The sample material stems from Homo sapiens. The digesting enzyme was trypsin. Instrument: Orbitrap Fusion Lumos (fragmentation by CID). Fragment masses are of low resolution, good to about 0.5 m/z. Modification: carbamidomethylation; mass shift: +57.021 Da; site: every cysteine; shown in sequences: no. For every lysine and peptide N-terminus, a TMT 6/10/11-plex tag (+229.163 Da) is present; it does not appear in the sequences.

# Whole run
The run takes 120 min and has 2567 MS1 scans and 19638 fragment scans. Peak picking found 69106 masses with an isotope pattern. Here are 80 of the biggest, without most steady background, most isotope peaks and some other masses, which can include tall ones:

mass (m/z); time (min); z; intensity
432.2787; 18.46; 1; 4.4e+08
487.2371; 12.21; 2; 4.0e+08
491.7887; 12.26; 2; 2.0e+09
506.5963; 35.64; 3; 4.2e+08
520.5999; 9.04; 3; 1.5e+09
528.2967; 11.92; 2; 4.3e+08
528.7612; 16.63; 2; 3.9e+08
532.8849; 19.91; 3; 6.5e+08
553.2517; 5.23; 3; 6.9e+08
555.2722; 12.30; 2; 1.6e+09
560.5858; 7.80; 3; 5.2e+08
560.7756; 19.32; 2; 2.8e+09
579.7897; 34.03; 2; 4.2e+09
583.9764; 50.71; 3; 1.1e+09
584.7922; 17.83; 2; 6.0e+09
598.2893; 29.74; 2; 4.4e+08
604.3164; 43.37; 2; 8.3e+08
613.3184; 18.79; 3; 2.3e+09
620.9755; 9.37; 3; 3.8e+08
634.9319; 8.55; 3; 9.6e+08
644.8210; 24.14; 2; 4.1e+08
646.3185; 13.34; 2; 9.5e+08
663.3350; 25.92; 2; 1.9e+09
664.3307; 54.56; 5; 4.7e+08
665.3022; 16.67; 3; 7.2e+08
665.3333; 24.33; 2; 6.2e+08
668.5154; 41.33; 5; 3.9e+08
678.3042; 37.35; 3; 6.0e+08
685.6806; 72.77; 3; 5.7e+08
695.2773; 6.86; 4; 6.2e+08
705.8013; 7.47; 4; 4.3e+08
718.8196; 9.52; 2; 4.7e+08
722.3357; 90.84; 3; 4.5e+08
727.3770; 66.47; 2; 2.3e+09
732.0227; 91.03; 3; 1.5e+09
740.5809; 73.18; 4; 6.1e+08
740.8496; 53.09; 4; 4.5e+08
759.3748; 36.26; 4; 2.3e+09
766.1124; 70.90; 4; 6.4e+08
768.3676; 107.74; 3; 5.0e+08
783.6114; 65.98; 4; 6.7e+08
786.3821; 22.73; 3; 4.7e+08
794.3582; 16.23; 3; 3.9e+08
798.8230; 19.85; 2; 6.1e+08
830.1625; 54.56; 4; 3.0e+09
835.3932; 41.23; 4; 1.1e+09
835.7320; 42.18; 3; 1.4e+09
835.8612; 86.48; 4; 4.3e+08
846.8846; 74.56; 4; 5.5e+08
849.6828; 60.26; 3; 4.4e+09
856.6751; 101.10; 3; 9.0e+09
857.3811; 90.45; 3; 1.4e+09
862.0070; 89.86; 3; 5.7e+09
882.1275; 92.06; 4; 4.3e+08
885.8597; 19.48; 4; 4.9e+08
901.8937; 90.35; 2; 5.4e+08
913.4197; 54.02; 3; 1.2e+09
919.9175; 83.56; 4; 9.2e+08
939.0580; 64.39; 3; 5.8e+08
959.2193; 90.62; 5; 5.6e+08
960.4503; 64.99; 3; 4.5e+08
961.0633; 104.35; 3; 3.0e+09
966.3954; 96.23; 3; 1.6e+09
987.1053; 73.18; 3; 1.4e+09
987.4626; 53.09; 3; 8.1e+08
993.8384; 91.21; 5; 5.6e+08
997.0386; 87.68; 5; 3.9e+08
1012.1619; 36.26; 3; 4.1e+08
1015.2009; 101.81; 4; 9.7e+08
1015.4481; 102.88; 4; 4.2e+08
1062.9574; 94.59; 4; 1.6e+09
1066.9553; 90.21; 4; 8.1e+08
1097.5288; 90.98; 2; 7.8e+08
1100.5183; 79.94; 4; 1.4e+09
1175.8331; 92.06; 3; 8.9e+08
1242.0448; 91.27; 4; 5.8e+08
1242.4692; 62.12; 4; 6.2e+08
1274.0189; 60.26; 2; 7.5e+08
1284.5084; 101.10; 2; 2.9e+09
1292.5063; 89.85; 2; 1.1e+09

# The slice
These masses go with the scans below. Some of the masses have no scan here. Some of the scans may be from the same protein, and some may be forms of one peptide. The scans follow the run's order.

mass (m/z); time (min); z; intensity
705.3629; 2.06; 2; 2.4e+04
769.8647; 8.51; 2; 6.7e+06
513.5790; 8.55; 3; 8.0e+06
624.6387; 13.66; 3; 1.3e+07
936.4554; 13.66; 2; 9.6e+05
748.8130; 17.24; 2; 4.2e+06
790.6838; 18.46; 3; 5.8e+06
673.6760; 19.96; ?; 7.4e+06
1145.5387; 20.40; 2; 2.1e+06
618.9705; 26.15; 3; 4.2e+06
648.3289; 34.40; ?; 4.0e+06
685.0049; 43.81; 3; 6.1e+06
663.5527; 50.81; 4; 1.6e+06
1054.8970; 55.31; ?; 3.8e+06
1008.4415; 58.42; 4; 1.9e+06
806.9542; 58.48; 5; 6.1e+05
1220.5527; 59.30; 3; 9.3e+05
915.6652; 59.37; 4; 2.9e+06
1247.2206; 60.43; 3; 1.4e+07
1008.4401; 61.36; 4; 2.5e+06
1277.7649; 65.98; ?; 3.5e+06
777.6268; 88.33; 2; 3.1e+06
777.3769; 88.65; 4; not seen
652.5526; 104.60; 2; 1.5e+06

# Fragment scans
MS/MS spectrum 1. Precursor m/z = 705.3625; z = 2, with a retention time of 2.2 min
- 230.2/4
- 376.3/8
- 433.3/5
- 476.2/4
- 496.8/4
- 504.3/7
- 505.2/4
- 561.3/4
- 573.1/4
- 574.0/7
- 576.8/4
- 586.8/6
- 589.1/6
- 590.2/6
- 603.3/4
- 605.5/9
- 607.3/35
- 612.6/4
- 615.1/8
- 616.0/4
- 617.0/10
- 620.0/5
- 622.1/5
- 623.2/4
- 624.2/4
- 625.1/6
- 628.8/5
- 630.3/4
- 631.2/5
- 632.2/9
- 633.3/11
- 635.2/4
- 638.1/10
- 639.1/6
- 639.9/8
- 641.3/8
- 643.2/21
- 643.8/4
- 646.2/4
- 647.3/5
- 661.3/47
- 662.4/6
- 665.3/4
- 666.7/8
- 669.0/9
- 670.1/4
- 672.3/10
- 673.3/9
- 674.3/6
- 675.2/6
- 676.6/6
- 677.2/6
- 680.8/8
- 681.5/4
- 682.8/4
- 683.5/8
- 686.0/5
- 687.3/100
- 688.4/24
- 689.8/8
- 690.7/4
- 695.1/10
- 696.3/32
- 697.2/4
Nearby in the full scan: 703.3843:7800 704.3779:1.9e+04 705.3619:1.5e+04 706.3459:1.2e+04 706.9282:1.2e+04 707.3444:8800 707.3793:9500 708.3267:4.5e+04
Fragment matches: nothing assigned
Call: unknown

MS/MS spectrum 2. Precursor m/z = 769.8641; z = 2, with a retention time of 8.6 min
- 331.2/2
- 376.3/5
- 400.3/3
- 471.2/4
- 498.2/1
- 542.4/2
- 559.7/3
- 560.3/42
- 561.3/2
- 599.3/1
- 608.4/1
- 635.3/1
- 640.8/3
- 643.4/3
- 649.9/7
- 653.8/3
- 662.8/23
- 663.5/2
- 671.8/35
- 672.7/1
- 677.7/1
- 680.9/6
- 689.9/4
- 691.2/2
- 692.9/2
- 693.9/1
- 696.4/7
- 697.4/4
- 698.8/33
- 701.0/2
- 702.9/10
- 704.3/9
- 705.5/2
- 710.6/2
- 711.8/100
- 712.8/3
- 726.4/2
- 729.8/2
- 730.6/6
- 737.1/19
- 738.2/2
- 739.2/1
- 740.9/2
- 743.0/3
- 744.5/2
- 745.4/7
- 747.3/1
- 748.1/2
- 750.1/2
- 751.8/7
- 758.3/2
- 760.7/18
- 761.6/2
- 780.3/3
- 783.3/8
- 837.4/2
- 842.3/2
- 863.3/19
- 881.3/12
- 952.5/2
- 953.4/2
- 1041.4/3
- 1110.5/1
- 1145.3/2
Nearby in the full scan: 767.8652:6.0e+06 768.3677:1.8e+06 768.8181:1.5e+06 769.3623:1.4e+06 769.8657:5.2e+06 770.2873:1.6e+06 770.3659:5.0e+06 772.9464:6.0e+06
Fragment matches: 376.3 y1, 560.3 y3, 1041.4 y7, 643.4 y4-H3PO4, 744.5 y5-H3PO4, 1110.5 y8-H3PO4, 400.3 b2-H3PO4, 471.2 b3-H3PO4, 599.3 b4-H3PO4, 780.3 b5-H2O, 881.3 b6-H3PO4, 1145.3 b8-H2O, 760.7 p-H2O(2+), 561.3 y3+i
Call: TS[+79.9663]AQTT[+79.9663]PSK
Confidence: 85%
Alternatives: TS[+79.9663]AQT[+79.9663]TPSK, probability 10%
Source protein: Centrosomal protein 43 (CEP43, O95684)

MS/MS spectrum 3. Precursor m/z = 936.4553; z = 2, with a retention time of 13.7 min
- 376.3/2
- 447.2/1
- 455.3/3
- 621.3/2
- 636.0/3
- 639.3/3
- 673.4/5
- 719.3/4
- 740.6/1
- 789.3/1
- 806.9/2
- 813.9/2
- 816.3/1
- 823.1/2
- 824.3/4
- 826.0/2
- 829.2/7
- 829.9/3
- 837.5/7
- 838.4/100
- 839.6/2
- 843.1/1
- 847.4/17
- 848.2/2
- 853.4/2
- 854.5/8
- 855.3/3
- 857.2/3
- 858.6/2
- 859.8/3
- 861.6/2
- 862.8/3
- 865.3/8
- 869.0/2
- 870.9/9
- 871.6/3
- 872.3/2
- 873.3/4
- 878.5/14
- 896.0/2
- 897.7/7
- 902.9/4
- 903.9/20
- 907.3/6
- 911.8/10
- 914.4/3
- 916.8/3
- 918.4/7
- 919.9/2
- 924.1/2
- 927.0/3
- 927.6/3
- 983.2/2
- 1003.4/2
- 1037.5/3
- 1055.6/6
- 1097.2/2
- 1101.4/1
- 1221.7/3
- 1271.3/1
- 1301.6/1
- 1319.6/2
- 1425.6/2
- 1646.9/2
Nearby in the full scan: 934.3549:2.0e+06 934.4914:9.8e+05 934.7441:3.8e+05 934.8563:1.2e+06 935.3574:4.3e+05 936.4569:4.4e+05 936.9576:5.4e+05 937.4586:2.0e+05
Fragment matches: 376.3 y1, 673.4 y4, 871.6 y6, 1055.6 y8, 1319.6 y10, 914.4 b5, 1425.6 b10, 854.5 y6-NH3, 1037.5 y8-H2O, 1221.7 y10-H3PO4, 455.3 b2-H3PO4, 719.3 b4-H3PO4, 816.3 b5-H3PO4, 1101.4 b8-H3PO4, 927.6 p-H2O(2+), 855.3 y6-NH3+i
Call: RS[+79.9663]PS[+79.9663]PSPTPEAK
Confidence: 85%
Alternatives: RS[+79.9663]PSPS[+79.9663]PTPEAK, probability 10%
Source protein: SWI/SNF complex subunit SMARCC2 (SMARCC2, Q8TAQ2)

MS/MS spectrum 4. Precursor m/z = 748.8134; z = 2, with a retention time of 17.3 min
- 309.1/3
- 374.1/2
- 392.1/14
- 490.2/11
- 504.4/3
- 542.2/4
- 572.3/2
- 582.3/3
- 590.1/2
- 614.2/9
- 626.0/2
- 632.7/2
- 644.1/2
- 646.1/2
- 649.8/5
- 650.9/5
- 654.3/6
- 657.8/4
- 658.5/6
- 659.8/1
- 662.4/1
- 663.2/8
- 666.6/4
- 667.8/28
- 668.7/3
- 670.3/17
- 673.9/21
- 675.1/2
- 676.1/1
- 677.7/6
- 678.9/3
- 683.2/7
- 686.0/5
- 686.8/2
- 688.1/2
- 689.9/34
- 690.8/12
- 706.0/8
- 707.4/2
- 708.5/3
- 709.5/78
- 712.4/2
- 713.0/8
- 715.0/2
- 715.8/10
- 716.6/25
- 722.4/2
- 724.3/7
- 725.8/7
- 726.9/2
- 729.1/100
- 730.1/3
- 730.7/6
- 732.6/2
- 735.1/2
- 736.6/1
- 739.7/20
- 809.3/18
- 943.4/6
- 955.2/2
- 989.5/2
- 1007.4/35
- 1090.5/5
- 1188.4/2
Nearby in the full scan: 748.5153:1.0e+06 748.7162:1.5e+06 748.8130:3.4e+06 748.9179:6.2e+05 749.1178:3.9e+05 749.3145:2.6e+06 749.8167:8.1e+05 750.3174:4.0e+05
Fragment matches: nothing assigned
Call: unknown

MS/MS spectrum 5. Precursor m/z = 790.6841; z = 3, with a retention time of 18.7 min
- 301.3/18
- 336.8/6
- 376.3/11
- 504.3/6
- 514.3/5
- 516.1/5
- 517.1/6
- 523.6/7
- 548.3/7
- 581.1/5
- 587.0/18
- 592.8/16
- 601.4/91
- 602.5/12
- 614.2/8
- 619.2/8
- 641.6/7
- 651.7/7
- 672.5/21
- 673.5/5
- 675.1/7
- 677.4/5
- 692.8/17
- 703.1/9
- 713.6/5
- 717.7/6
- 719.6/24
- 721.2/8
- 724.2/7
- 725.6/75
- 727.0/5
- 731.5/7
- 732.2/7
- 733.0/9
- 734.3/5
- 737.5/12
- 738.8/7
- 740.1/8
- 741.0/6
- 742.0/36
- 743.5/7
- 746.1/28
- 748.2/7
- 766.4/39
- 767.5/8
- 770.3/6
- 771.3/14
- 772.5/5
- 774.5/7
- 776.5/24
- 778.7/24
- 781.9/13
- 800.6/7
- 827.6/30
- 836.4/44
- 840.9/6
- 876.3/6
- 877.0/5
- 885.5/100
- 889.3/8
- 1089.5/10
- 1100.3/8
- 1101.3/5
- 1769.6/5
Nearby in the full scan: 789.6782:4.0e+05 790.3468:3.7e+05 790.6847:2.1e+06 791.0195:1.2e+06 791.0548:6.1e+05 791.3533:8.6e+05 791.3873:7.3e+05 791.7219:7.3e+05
Fragment matches: 376.3 y1, 504.3 y2, 601.4 y3, 301.3 y3(2+), 672.5 y4, 336.8 y4(2+), 800.6 y5, 587.0 y9(2+), 677.4 y10(2+), 776.5 y12(2+), 742.0 b11(2+), 1769.6 b14, 885.5 b14(2+), 721.2 b5-H3PO4, 1100.3 b8-H3PO4, 840.9 b13-H2O(2+), 836.4 b14-H3PO4(2+), 876.3 b14-H2O(2+), 602.5 y3+i, 673.5 y4+i, 1101.3 b8-H3PO4+i
Call: S[+79.9663]PGST[+79.9663]PTT[+79.9663]PTSSQAPQK
Confidence: 50%
Alternatives: S[+79.9663]PGS[+79.9663]TPTT[+79.9663]PTSSQAPQK, probability 20%; SPGS[+79.9663]T[+79.9663]PTT[+79.9663]PTSSQAPQK, probability 10%; none of these, probability 20%
Source protein: Nuclear pore complex protein Nup214 (NUP214, P35658), if the peptide is right

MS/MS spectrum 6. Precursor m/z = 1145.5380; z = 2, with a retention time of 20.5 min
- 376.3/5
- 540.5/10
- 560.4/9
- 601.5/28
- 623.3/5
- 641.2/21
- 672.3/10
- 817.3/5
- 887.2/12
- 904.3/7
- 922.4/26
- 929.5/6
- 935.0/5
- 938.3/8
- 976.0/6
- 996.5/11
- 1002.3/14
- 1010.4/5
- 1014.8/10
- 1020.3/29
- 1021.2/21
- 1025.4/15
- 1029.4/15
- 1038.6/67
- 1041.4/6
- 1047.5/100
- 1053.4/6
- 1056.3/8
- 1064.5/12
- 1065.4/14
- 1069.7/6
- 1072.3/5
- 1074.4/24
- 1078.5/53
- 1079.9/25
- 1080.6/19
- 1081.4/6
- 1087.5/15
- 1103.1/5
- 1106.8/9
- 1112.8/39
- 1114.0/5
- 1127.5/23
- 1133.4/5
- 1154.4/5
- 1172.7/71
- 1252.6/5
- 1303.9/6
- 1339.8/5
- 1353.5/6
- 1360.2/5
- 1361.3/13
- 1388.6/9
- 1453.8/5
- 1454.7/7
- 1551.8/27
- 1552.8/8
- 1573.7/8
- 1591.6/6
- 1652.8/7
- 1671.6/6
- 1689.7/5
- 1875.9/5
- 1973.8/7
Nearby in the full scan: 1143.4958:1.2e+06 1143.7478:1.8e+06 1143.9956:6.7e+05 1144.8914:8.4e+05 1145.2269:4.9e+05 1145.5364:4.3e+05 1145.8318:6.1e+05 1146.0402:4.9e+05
Fragment matches: 376.3 y1, 601.5 y3, 672.3 y4, 1252.6 y9, 1454.7 y11, 1551.8 y12, 1652.8 y13, 1038.6 b8, 1689.7 b14, 1453.8 y12-H3PO4, 1875.9 y16-H2O, 540.5 b4-H3PO4, 641.2 b5-H3PO4, 1591.6 b14-H3PO4, 1671.6 b14-H2O, 1010.4 a8, 1552.8 y12+i
Call: S[+79.9663]PGSTPTTPTS[+79.9663]SQAPQK
Confidence: 20%
Alternatives: SPGS[+79.9663]TPTTPTS[+79.9663]SQAPQK, probability 20%; SPGST[+79.9663]PTTPTS[+79.9663]SQAPQK, probability 15%; S[+79.9663]PGSTPTTPT[+79.9663]SSQAPQK, probability 5%; none of these, probability 40%
Source protein: Nuclear pore complex protein Nup214 (NUP214, P35658), if the peptide is right

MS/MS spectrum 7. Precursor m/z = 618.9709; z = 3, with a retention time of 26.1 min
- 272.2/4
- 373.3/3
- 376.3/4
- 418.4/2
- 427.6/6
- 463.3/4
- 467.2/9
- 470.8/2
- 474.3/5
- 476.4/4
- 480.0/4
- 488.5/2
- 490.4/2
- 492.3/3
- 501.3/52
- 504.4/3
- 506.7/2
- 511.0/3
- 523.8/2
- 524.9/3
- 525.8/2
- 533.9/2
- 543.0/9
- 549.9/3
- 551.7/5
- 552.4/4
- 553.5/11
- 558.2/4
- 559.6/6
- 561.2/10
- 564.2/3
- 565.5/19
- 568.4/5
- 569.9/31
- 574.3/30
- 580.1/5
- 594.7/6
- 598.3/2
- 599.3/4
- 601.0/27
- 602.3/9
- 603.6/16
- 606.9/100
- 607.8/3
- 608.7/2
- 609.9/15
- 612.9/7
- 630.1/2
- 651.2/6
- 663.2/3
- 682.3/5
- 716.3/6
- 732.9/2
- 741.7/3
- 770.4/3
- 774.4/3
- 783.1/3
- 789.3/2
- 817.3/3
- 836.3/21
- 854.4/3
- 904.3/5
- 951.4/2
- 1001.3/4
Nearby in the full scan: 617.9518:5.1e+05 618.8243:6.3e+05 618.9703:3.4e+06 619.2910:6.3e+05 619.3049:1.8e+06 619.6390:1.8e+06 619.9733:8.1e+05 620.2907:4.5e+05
Fragment matches: 272.2 y2, 373.3 y3, 474.3 y4, 603.6 y5, 716.3 y6, 817.3 y7, 599.3 b3, 854.4 b6, 951.4 b7, 569.9 b9(2+), 543.0 y10-H2O(2+), 598.3 b4-H3PO4, 836.3 b6-H2O, 467.2 b7-H2O(2+), 561.2 b9-H2O(2+), 501.3 y9(2+) or b3-H3PO4
Call: STT[+79.9663]PGTPSTIETTPR
Confidence: 80%
Alternatives: ST[+79.9663]TPGTPSTIETTPR, probability 5%; S[+79.9663]TTPGTPSTIETTPR, probability 5%
Source protein: Protein CBFA2T1 (RUNX1T1, Q06455)

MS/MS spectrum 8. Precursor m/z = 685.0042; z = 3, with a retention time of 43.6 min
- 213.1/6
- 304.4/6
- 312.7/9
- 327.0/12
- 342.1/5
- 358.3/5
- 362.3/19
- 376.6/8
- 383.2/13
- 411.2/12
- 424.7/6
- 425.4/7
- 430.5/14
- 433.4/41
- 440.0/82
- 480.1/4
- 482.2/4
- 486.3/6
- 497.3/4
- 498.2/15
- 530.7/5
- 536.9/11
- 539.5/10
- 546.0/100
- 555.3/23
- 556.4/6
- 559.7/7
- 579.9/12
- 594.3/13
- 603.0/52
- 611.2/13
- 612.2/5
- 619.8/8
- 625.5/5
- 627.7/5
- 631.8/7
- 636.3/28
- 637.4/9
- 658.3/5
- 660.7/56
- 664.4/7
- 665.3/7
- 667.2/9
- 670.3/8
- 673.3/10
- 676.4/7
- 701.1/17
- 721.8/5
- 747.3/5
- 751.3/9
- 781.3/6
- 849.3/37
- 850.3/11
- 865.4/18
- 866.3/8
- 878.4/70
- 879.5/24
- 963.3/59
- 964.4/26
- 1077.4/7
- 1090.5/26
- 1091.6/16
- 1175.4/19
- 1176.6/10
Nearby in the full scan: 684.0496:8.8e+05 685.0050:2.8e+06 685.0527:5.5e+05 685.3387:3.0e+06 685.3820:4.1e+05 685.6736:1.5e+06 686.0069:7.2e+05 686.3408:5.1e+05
Fragment matches: 383.2 y3, 498.2 y4, 611.2 y5, 781.3 y7, 878.4 y8, 440.0 y8(2+), 497.3 y9(2+), 1090.5 y10, 546.0 y10(2+), 603.0 y11(2+), 701.1 y13(2+), 358.3 b1, 486.3 b2, 849.3 b5, 963.3 b6, 1175.4 b8, 721.8 b11(2+), 480.1 y4-H2O, 664.4 y6-H2O, 665.3 y6-NH3, 536.9 y10-H2O(2+), 555.3 b3-H3PO4, 751.3 b5-H3PO4, 865.4 b6-H3PO4, 1077.4 b8-H3PO4, 539.5 b8-H3PO4(2+), 627.7 b9-H2O(2+), 673.3 b11-H3PO4(2+), 556.4 b3-H3PO4+i, 612.2 y5+i, 850.3 b5+i, 866.3 b6-H3PO4+i, 879.5 y8+i, 964.4 b6+i, 1091.6 y10+i, 1176.6 b8+i
Call: QQS[+79.9663]PVNPDPVALDAHR
Confidence: 99%
Source protein: Protein CBFA2T1 (RUNX1T1, Q06455)

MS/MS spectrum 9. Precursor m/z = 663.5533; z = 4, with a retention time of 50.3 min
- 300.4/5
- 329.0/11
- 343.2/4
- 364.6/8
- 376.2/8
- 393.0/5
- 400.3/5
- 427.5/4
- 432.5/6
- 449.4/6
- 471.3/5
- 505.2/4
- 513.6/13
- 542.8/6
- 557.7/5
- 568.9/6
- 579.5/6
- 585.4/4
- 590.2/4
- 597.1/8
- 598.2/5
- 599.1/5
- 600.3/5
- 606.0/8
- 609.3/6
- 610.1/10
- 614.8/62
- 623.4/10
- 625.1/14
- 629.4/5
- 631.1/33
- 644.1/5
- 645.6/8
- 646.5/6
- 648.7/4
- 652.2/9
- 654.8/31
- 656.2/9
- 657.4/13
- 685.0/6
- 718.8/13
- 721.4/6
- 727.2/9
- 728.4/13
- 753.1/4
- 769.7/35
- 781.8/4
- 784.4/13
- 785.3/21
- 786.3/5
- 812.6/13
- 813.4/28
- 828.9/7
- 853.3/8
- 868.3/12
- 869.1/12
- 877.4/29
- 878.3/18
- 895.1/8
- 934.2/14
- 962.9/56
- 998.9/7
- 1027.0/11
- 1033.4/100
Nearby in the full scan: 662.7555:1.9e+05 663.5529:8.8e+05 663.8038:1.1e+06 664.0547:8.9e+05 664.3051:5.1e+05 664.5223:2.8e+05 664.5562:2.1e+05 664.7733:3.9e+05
Fragment matches: 376.2 y1, 727.2 y4, 784.4 y5, 812.6 y12(2+), 652.2 b4, 614.8 b9(2+), 934.2 b14(2+), 962.9 b15(2+), 629.4 y4-H3PO4
Call: S[+79.9663]PGTVM[+15.9949]ESNPQQREGSS[+79.9663]PK isolated at M+1
Confidence: 20%
Alternatives: SPGT[+79.9663]VM[+15.9949]ESNPQQREGSS[+79.9663]PK isolated at M+1, probability 10%; none of these, probability 70%
Source protein: Microtubule-associated serine/threonine-protein kinase 4 (MAST4, O15021), if the peptide is right

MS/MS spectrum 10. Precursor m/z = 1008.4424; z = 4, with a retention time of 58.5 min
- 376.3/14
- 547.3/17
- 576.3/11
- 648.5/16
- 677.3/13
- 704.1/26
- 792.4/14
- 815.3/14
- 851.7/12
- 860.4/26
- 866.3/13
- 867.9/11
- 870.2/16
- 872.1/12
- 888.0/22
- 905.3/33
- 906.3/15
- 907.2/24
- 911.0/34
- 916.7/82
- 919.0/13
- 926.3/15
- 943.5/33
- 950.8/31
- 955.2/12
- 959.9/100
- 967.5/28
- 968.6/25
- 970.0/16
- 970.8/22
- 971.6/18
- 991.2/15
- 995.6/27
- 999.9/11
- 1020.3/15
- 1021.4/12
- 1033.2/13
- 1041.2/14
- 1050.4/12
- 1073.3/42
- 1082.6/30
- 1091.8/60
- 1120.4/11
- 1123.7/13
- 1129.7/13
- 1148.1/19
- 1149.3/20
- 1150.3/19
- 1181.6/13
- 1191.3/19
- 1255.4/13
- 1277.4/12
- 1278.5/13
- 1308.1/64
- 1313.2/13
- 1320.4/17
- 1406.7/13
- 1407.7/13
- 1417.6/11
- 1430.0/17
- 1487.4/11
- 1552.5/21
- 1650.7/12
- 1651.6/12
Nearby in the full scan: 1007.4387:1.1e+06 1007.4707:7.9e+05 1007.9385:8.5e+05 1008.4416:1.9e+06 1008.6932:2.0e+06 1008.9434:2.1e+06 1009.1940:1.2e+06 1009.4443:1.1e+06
Fragment matches: 376.3 y1, 547.3 y3, 648.5 y4, 815.3 y5, 1417.6 y10, 888.0 y11(2+), 916.7 y12(2+), 1191.3 y17(2+), 1313.2 y19(2+), 919.0 y20(3+), 576.3 b4, 677.3 b5, 792.4 b6, 905.3 b7, 1020.3 b8, 1277.4 b10, 1406.7 b11, 1650.7 b13, 999.9 b16(2+), 1050.4 b17(2+), 1430.0 b22(2+), 1487.4 b23(2+), 1033.2 y15-H3PO4(2+), 1091.8 b18-H2O(2+), 906.3 b7+i, 1021.4 b8+i, 1407.7 b11+i, 1651.6 b13+i
Call: GGTMTDLDEQEDESMETTGKDEDENS[+79.9663]TGNK
Confidence: 90%
Alternatives: GGTMTDLDEQEDESMETTGKDEDENST[+79.9663]GNK, probability 10%
Source protein: SWI/SNF complex subunit SMARCC2 (SMARCC2, Q8TAQ2)

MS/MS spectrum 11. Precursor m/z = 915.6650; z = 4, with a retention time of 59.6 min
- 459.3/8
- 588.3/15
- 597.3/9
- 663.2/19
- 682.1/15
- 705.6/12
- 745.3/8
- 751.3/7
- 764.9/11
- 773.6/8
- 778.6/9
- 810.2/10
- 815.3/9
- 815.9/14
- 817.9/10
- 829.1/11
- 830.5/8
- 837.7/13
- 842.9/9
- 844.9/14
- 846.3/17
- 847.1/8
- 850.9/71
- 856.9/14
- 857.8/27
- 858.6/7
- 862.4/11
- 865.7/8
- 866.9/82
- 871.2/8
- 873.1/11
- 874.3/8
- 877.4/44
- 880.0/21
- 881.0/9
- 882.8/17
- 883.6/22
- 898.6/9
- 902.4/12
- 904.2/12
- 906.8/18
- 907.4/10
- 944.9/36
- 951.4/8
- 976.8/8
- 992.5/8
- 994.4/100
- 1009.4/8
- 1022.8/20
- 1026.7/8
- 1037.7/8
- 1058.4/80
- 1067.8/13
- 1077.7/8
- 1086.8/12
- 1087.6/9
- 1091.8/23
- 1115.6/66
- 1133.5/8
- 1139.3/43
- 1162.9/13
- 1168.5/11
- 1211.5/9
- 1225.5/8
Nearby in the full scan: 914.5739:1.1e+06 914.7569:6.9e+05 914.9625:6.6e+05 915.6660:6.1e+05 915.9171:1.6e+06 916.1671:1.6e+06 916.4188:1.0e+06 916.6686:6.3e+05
Fragment matches: 459.3 y5, 751.3 y7, 1211.5 y11, 663.2 y12(2+), 951.4 y18(2+), 682.1 b5, 810.2 b7, 815.3 b15(2+), 994.4 b18(2+), 1058.4 b20(2+), 847.1 y24-H3PO4(3+), 1037.7 b21-H3PO4(2+), 880.0 y8 or b16(2+), 944.9 b18-H3PO4(2+) or b17(2+)
Call: QAPGVGAVGGGS[+79.9663]PEREEVGAGYNSEDEYEAAAAR
Confidence: 95%
Source protein: OTU domain-containing protein 5 (OTUD5, Q96G74)

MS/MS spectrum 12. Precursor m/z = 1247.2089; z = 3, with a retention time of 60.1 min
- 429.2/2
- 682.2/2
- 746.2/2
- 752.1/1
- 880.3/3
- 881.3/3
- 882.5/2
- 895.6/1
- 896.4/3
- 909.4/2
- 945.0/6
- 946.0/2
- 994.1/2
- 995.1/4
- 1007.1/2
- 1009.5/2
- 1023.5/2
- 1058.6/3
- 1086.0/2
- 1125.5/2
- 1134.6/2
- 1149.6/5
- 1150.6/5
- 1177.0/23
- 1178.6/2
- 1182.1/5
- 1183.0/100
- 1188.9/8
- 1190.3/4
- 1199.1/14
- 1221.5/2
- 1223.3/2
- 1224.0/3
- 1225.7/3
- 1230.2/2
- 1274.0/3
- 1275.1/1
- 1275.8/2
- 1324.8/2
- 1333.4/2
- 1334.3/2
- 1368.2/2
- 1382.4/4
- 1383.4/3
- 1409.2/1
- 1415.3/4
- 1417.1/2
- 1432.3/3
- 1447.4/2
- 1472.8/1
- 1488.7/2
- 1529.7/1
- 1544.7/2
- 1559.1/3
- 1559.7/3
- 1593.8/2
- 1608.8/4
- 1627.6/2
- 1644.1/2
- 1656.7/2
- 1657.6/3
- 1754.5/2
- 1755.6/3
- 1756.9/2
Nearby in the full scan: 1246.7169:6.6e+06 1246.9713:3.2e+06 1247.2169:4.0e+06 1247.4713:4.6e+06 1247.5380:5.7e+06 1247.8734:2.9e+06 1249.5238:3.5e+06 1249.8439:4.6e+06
Fragment matches: 994.1 b18(2+), 1007.1 y19-H3PO4(2+)
Call: QAPGVGAVGGGS[+79.9663]PEREEVGAGYNS[+79.9663]EDEYEAAAAR
Confidence: 70%
Alternatives: QAPGVGAVGGGS[+79.9663]PEREEVGAGY[+79.9663]NSEDEYEAAAAR, probability 15%; QAPGVGAVGGGS[+79.9663]PEREEVGAGYNSEDEY[+79.9663]EAAAAR, probability 5%
Source protein: OTU domain-containing protein 5 (OTUD5, Q96G74)

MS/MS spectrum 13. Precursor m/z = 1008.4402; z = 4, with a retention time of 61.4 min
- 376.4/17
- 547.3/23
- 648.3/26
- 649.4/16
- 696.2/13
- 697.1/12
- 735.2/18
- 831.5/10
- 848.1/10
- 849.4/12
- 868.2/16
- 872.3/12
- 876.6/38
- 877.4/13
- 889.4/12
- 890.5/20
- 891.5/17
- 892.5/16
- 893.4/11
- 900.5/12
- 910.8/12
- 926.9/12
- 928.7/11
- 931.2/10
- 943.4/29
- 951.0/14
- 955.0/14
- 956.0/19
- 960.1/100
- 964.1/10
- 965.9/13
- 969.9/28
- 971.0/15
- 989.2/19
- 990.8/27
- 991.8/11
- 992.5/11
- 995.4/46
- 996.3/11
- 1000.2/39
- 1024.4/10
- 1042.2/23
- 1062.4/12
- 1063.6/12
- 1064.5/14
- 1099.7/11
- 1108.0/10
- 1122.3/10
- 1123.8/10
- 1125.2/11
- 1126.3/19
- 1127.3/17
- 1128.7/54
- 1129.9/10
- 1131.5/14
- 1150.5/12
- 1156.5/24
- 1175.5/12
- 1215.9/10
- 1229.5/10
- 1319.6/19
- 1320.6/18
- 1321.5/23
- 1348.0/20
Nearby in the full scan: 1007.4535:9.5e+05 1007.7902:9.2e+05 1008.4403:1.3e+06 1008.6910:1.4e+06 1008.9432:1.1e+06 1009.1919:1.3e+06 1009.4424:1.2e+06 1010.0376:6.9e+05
The same precursor as scan 10, but 3 min later. A modification may sit on another residue here, which would move the fragments between the two sites. Shared peaks include scan 10's y1, y3 and y4.
Fragment matches: 376.4 y1, 547.3 y3, 648.3 y4, 735.2 y5, 849.4 y6, 876.6 y12(2+), 1042.2 y15(2+), 872.3 b6, 1229.5 b9, 1319.6 y10-H2O, 1131.5 b9-H3PO4 or b18-H2O(2+), 1320.6 y10-H2O+i
Call: GGT[+79.9663]MTDLDEQEDESMETTGKDEDENSTGNK
Confidence: 50%
Alternatives: GGTMT[+79.9663]DLDEQEDESMETTGKDEDENSTGNK, probability 45%
Source protein: SWI/SNF complex subunit SMARCC2 (SMARCC2, Q8TAQ2)

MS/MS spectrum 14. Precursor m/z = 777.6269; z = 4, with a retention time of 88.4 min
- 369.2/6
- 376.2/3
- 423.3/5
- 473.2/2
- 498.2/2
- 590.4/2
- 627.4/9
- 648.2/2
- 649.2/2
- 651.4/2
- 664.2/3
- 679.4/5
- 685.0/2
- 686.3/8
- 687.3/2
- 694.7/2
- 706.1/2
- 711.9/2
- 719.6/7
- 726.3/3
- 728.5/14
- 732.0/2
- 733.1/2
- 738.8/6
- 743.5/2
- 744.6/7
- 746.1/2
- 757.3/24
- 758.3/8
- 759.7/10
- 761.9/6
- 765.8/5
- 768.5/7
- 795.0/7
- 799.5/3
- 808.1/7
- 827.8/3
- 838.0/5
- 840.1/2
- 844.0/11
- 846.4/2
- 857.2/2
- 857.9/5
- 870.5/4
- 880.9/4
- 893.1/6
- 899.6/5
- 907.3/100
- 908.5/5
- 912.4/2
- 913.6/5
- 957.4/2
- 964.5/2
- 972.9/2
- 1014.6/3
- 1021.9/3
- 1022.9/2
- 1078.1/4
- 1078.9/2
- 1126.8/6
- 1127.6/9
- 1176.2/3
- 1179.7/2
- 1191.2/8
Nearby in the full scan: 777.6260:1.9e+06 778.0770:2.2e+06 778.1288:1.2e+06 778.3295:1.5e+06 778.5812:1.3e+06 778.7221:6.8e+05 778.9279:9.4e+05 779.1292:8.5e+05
Fragment matches: 369.2 y3, 498.2 y4, 627.4 y5, 726.3 y6, 844.0 y15(2+), 964.5 y17(2+), 686.3 b4, 757.3 b5, 1179.7 b9, 1014.6 b17(2+), 759.7 y14-H3PO4(2+), 795.0 y15-H3PO4(2+), 972.9 y18-H3PO4(2+), 687.3 b4+i, 758.3 b5+i
Call: IVEDAPPIDLQAEAQHAS[+79.9663]GEVEEPPR isolated at M+1
Confidence: 99%
Source protein: DNA-directed RNA polymerase II subunit RPB2 (POLR2B, P30876)

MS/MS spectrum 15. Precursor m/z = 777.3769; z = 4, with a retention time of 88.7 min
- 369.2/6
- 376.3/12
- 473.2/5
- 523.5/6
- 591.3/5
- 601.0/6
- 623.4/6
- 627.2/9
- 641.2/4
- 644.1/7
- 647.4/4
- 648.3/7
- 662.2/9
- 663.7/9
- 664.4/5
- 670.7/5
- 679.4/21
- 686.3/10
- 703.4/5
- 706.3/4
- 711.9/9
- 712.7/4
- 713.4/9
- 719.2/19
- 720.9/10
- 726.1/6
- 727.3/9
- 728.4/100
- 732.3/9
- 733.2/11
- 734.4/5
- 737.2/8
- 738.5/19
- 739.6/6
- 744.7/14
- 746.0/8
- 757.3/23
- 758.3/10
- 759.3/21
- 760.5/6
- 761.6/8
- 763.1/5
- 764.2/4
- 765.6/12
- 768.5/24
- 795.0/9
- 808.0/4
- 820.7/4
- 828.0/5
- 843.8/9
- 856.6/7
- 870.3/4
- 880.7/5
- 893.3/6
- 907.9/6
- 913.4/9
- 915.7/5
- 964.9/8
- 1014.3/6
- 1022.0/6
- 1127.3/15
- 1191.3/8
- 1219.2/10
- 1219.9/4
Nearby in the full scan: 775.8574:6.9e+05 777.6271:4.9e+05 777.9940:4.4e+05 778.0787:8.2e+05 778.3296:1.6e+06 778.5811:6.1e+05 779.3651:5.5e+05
Fragment matches: 369.2 y3, 627.2 y5, 726.1 y6, 843.8 y15(2+), 907.9 y16(2+), 1022.0 y18(2+), 1127.3 y20(2+), 686.3 b4, 757.3 b5, 759.3 y14-H3PO4(2+), 795.0 y15-H3PO4(2+), 758.3 b5+i
Call: IVEDAPPIDLQAEAQHAS[+79.9663]GEVEEPPR
Confidence: 99%
Source protein: DNA-directed RNA polymerase II subunit RPB2 (POLR2B, P30876)

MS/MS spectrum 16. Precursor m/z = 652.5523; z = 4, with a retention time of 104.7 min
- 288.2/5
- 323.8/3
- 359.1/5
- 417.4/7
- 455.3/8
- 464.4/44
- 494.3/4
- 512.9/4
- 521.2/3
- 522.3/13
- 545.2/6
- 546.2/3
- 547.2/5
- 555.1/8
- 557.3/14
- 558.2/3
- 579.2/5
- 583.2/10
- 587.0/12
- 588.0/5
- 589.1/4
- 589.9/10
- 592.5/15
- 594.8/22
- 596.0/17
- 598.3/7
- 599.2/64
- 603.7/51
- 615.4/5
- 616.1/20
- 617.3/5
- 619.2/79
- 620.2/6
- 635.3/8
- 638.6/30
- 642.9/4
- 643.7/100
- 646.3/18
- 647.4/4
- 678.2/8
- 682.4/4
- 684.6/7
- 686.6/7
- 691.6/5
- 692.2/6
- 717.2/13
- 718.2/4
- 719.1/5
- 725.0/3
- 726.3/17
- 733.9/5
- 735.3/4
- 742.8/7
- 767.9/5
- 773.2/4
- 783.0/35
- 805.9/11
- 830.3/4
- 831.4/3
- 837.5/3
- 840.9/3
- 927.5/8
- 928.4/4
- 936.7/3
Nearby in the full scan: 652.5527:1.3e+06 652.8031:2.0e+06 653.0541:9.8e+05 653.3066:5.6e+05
Fragment matches: 288.2 y2, 545.2 y4, 646.3 y5, 717.2 y6, 830.3 y7, 927.5 y8, 464.4 y8(2+), 678.2 y12(2+), 619.2 b3-H2O, 735.3 b11-H3PO4(2+), 620.2 b3-H2O+i, 647.4 y5+i, 718.2 y6+i, 928.4 y8+i
Call: EPT[+79.9663]PS[+79.9663]IAS[+79.9663]DISLPIATQELR
Confidence: 60%
Alternatives: EPTPS[+79.9663]IAS[+79.9663]DIS[+79.9663]LPIATQELR, probability 20%; EPT[+79.9663]PS[+79.9663]IASDIS[+79.9663]LPIATQELR, probability 10%
Source protein: Extended synaptotagmin-2 (ESYT2, A0FGR8)

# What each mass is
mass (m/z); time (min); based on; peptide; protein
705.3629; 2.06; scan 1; unknown; -
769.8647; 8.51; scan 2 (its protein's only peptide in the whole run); TS[+79.9663]AQTT[+79.9663]PSK (site uncertain); CEP43 (rests on one peptide)
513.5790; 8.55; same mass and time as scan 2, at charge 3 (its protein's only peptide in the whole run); TS[+79.9663]AQTT[+79.9663]PSK (site uncertain); CEP43 (rests on one peptide)
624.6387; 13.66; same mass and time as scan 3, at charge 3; RS[+79.9663]PS[+79.9663]PSPTPEAK (site uncertain); SMARCC2
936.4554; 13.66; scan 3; RS[+79.9663]PS[+79.9663]PSPTPEAK (site uncertain); SMARCC2
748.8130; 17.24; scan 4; unknown; -
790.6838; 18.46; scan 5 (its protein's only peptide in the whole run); S[+79.9663]PGST[+79.9663]PTT[+79.9663]PTSSQAPQK (only a guess); NUP214, if the peptide is right (rests on one peptide)
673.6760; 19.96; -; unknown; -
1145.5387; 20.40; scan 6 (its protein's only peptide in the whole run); S[+79.9663]PGSTPTTPTS[+79.9663]SQAPQK (only a guess); NUP214, if the peptide is right (rests on one peptide)
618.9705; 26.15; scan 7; STT[+79.9663]PGTPSTIETTPR (site uncertain); RUNX1T1
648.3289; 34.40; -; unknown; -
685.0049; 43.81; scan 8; QQS[+79.9663]PVNPDPVALDAHR; RUNX1T1
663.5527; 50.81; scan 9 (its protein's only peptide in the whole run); S[+79.9663]PGTVM[+15.9949]ESNPQQREGSS[+79.9663]PK isolated at M+1 (only a guess); MAST4, if the peptide is right (rests on one peptide)
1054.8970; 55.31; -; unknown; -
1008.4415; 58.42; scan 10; GGTMTDLDEQEDESMETTGKDEDENS[+79.9663]TGNK (site uncertain); SMARCC2
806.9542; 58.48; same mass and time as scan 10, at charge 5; GGTMTDLDEQEDESMETTGKDEDENS[+79.9663]TGNK (site uncertain); SMARCC2
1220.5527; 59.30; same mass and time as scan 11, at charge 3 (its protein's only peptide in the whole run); QAPGVGAVGGGS[+79.9663]PEREEVGAGYNSEDEYEAAAAR; OTUD5 (rests on one peptide)
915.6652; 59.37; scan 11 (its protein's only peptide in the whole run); QAPGVGAVGGGS[+79.9663]PEREEVGAGYNSEDEYEAAAAR; OTUD5 (rests on one peptide)
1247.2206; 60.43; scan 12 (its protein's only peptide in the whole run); QAPGVGAVGGGS[+79.9663]PEREEVGAGYNS[+79.9663]EDEYEAAAAR (site uncertain); OTUD5 (rests on one peptide)
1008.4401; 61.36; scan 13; GGT[+79.9663]MTDLDEQEDESMETTGKDEDENSTGNK (site uncertain); SMARCC2
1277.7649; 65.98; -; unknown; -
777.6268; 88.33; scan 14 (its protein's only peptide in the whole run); IVEDAPPIDLQAEAQHAS[+79.9663]GEVEEPPR isolated at M+1; POLR2B (rests on one peptide)
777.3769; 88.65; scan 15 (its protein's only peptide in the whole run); IVEDAPPIDLQAEAQHAS[+79.9663]GEVEEPPR; POLR2B (rests on one peptide)
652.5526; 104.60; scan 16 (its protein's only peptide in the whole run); EPT[+79.9663]PS[+79.9663]IAS[+79.9663]DISLPIATQELR (site uncertain); ESYT2 (rests on one peptide)

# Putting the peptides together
- Scans 3, 10 and 13: 2 peptides of SWI/SNF complex subunit SMARCC2 (SMARCC2, Q8TAQ2). These scans cover residues 301-312 and 374-403 of its 1214 residues.
- Scans 7 and 8: 2 peptides of Protein CBFA2T1 (RUNX1T1, Q06455). These scans cover residues 415-430 and 590-604 of its 604 residues.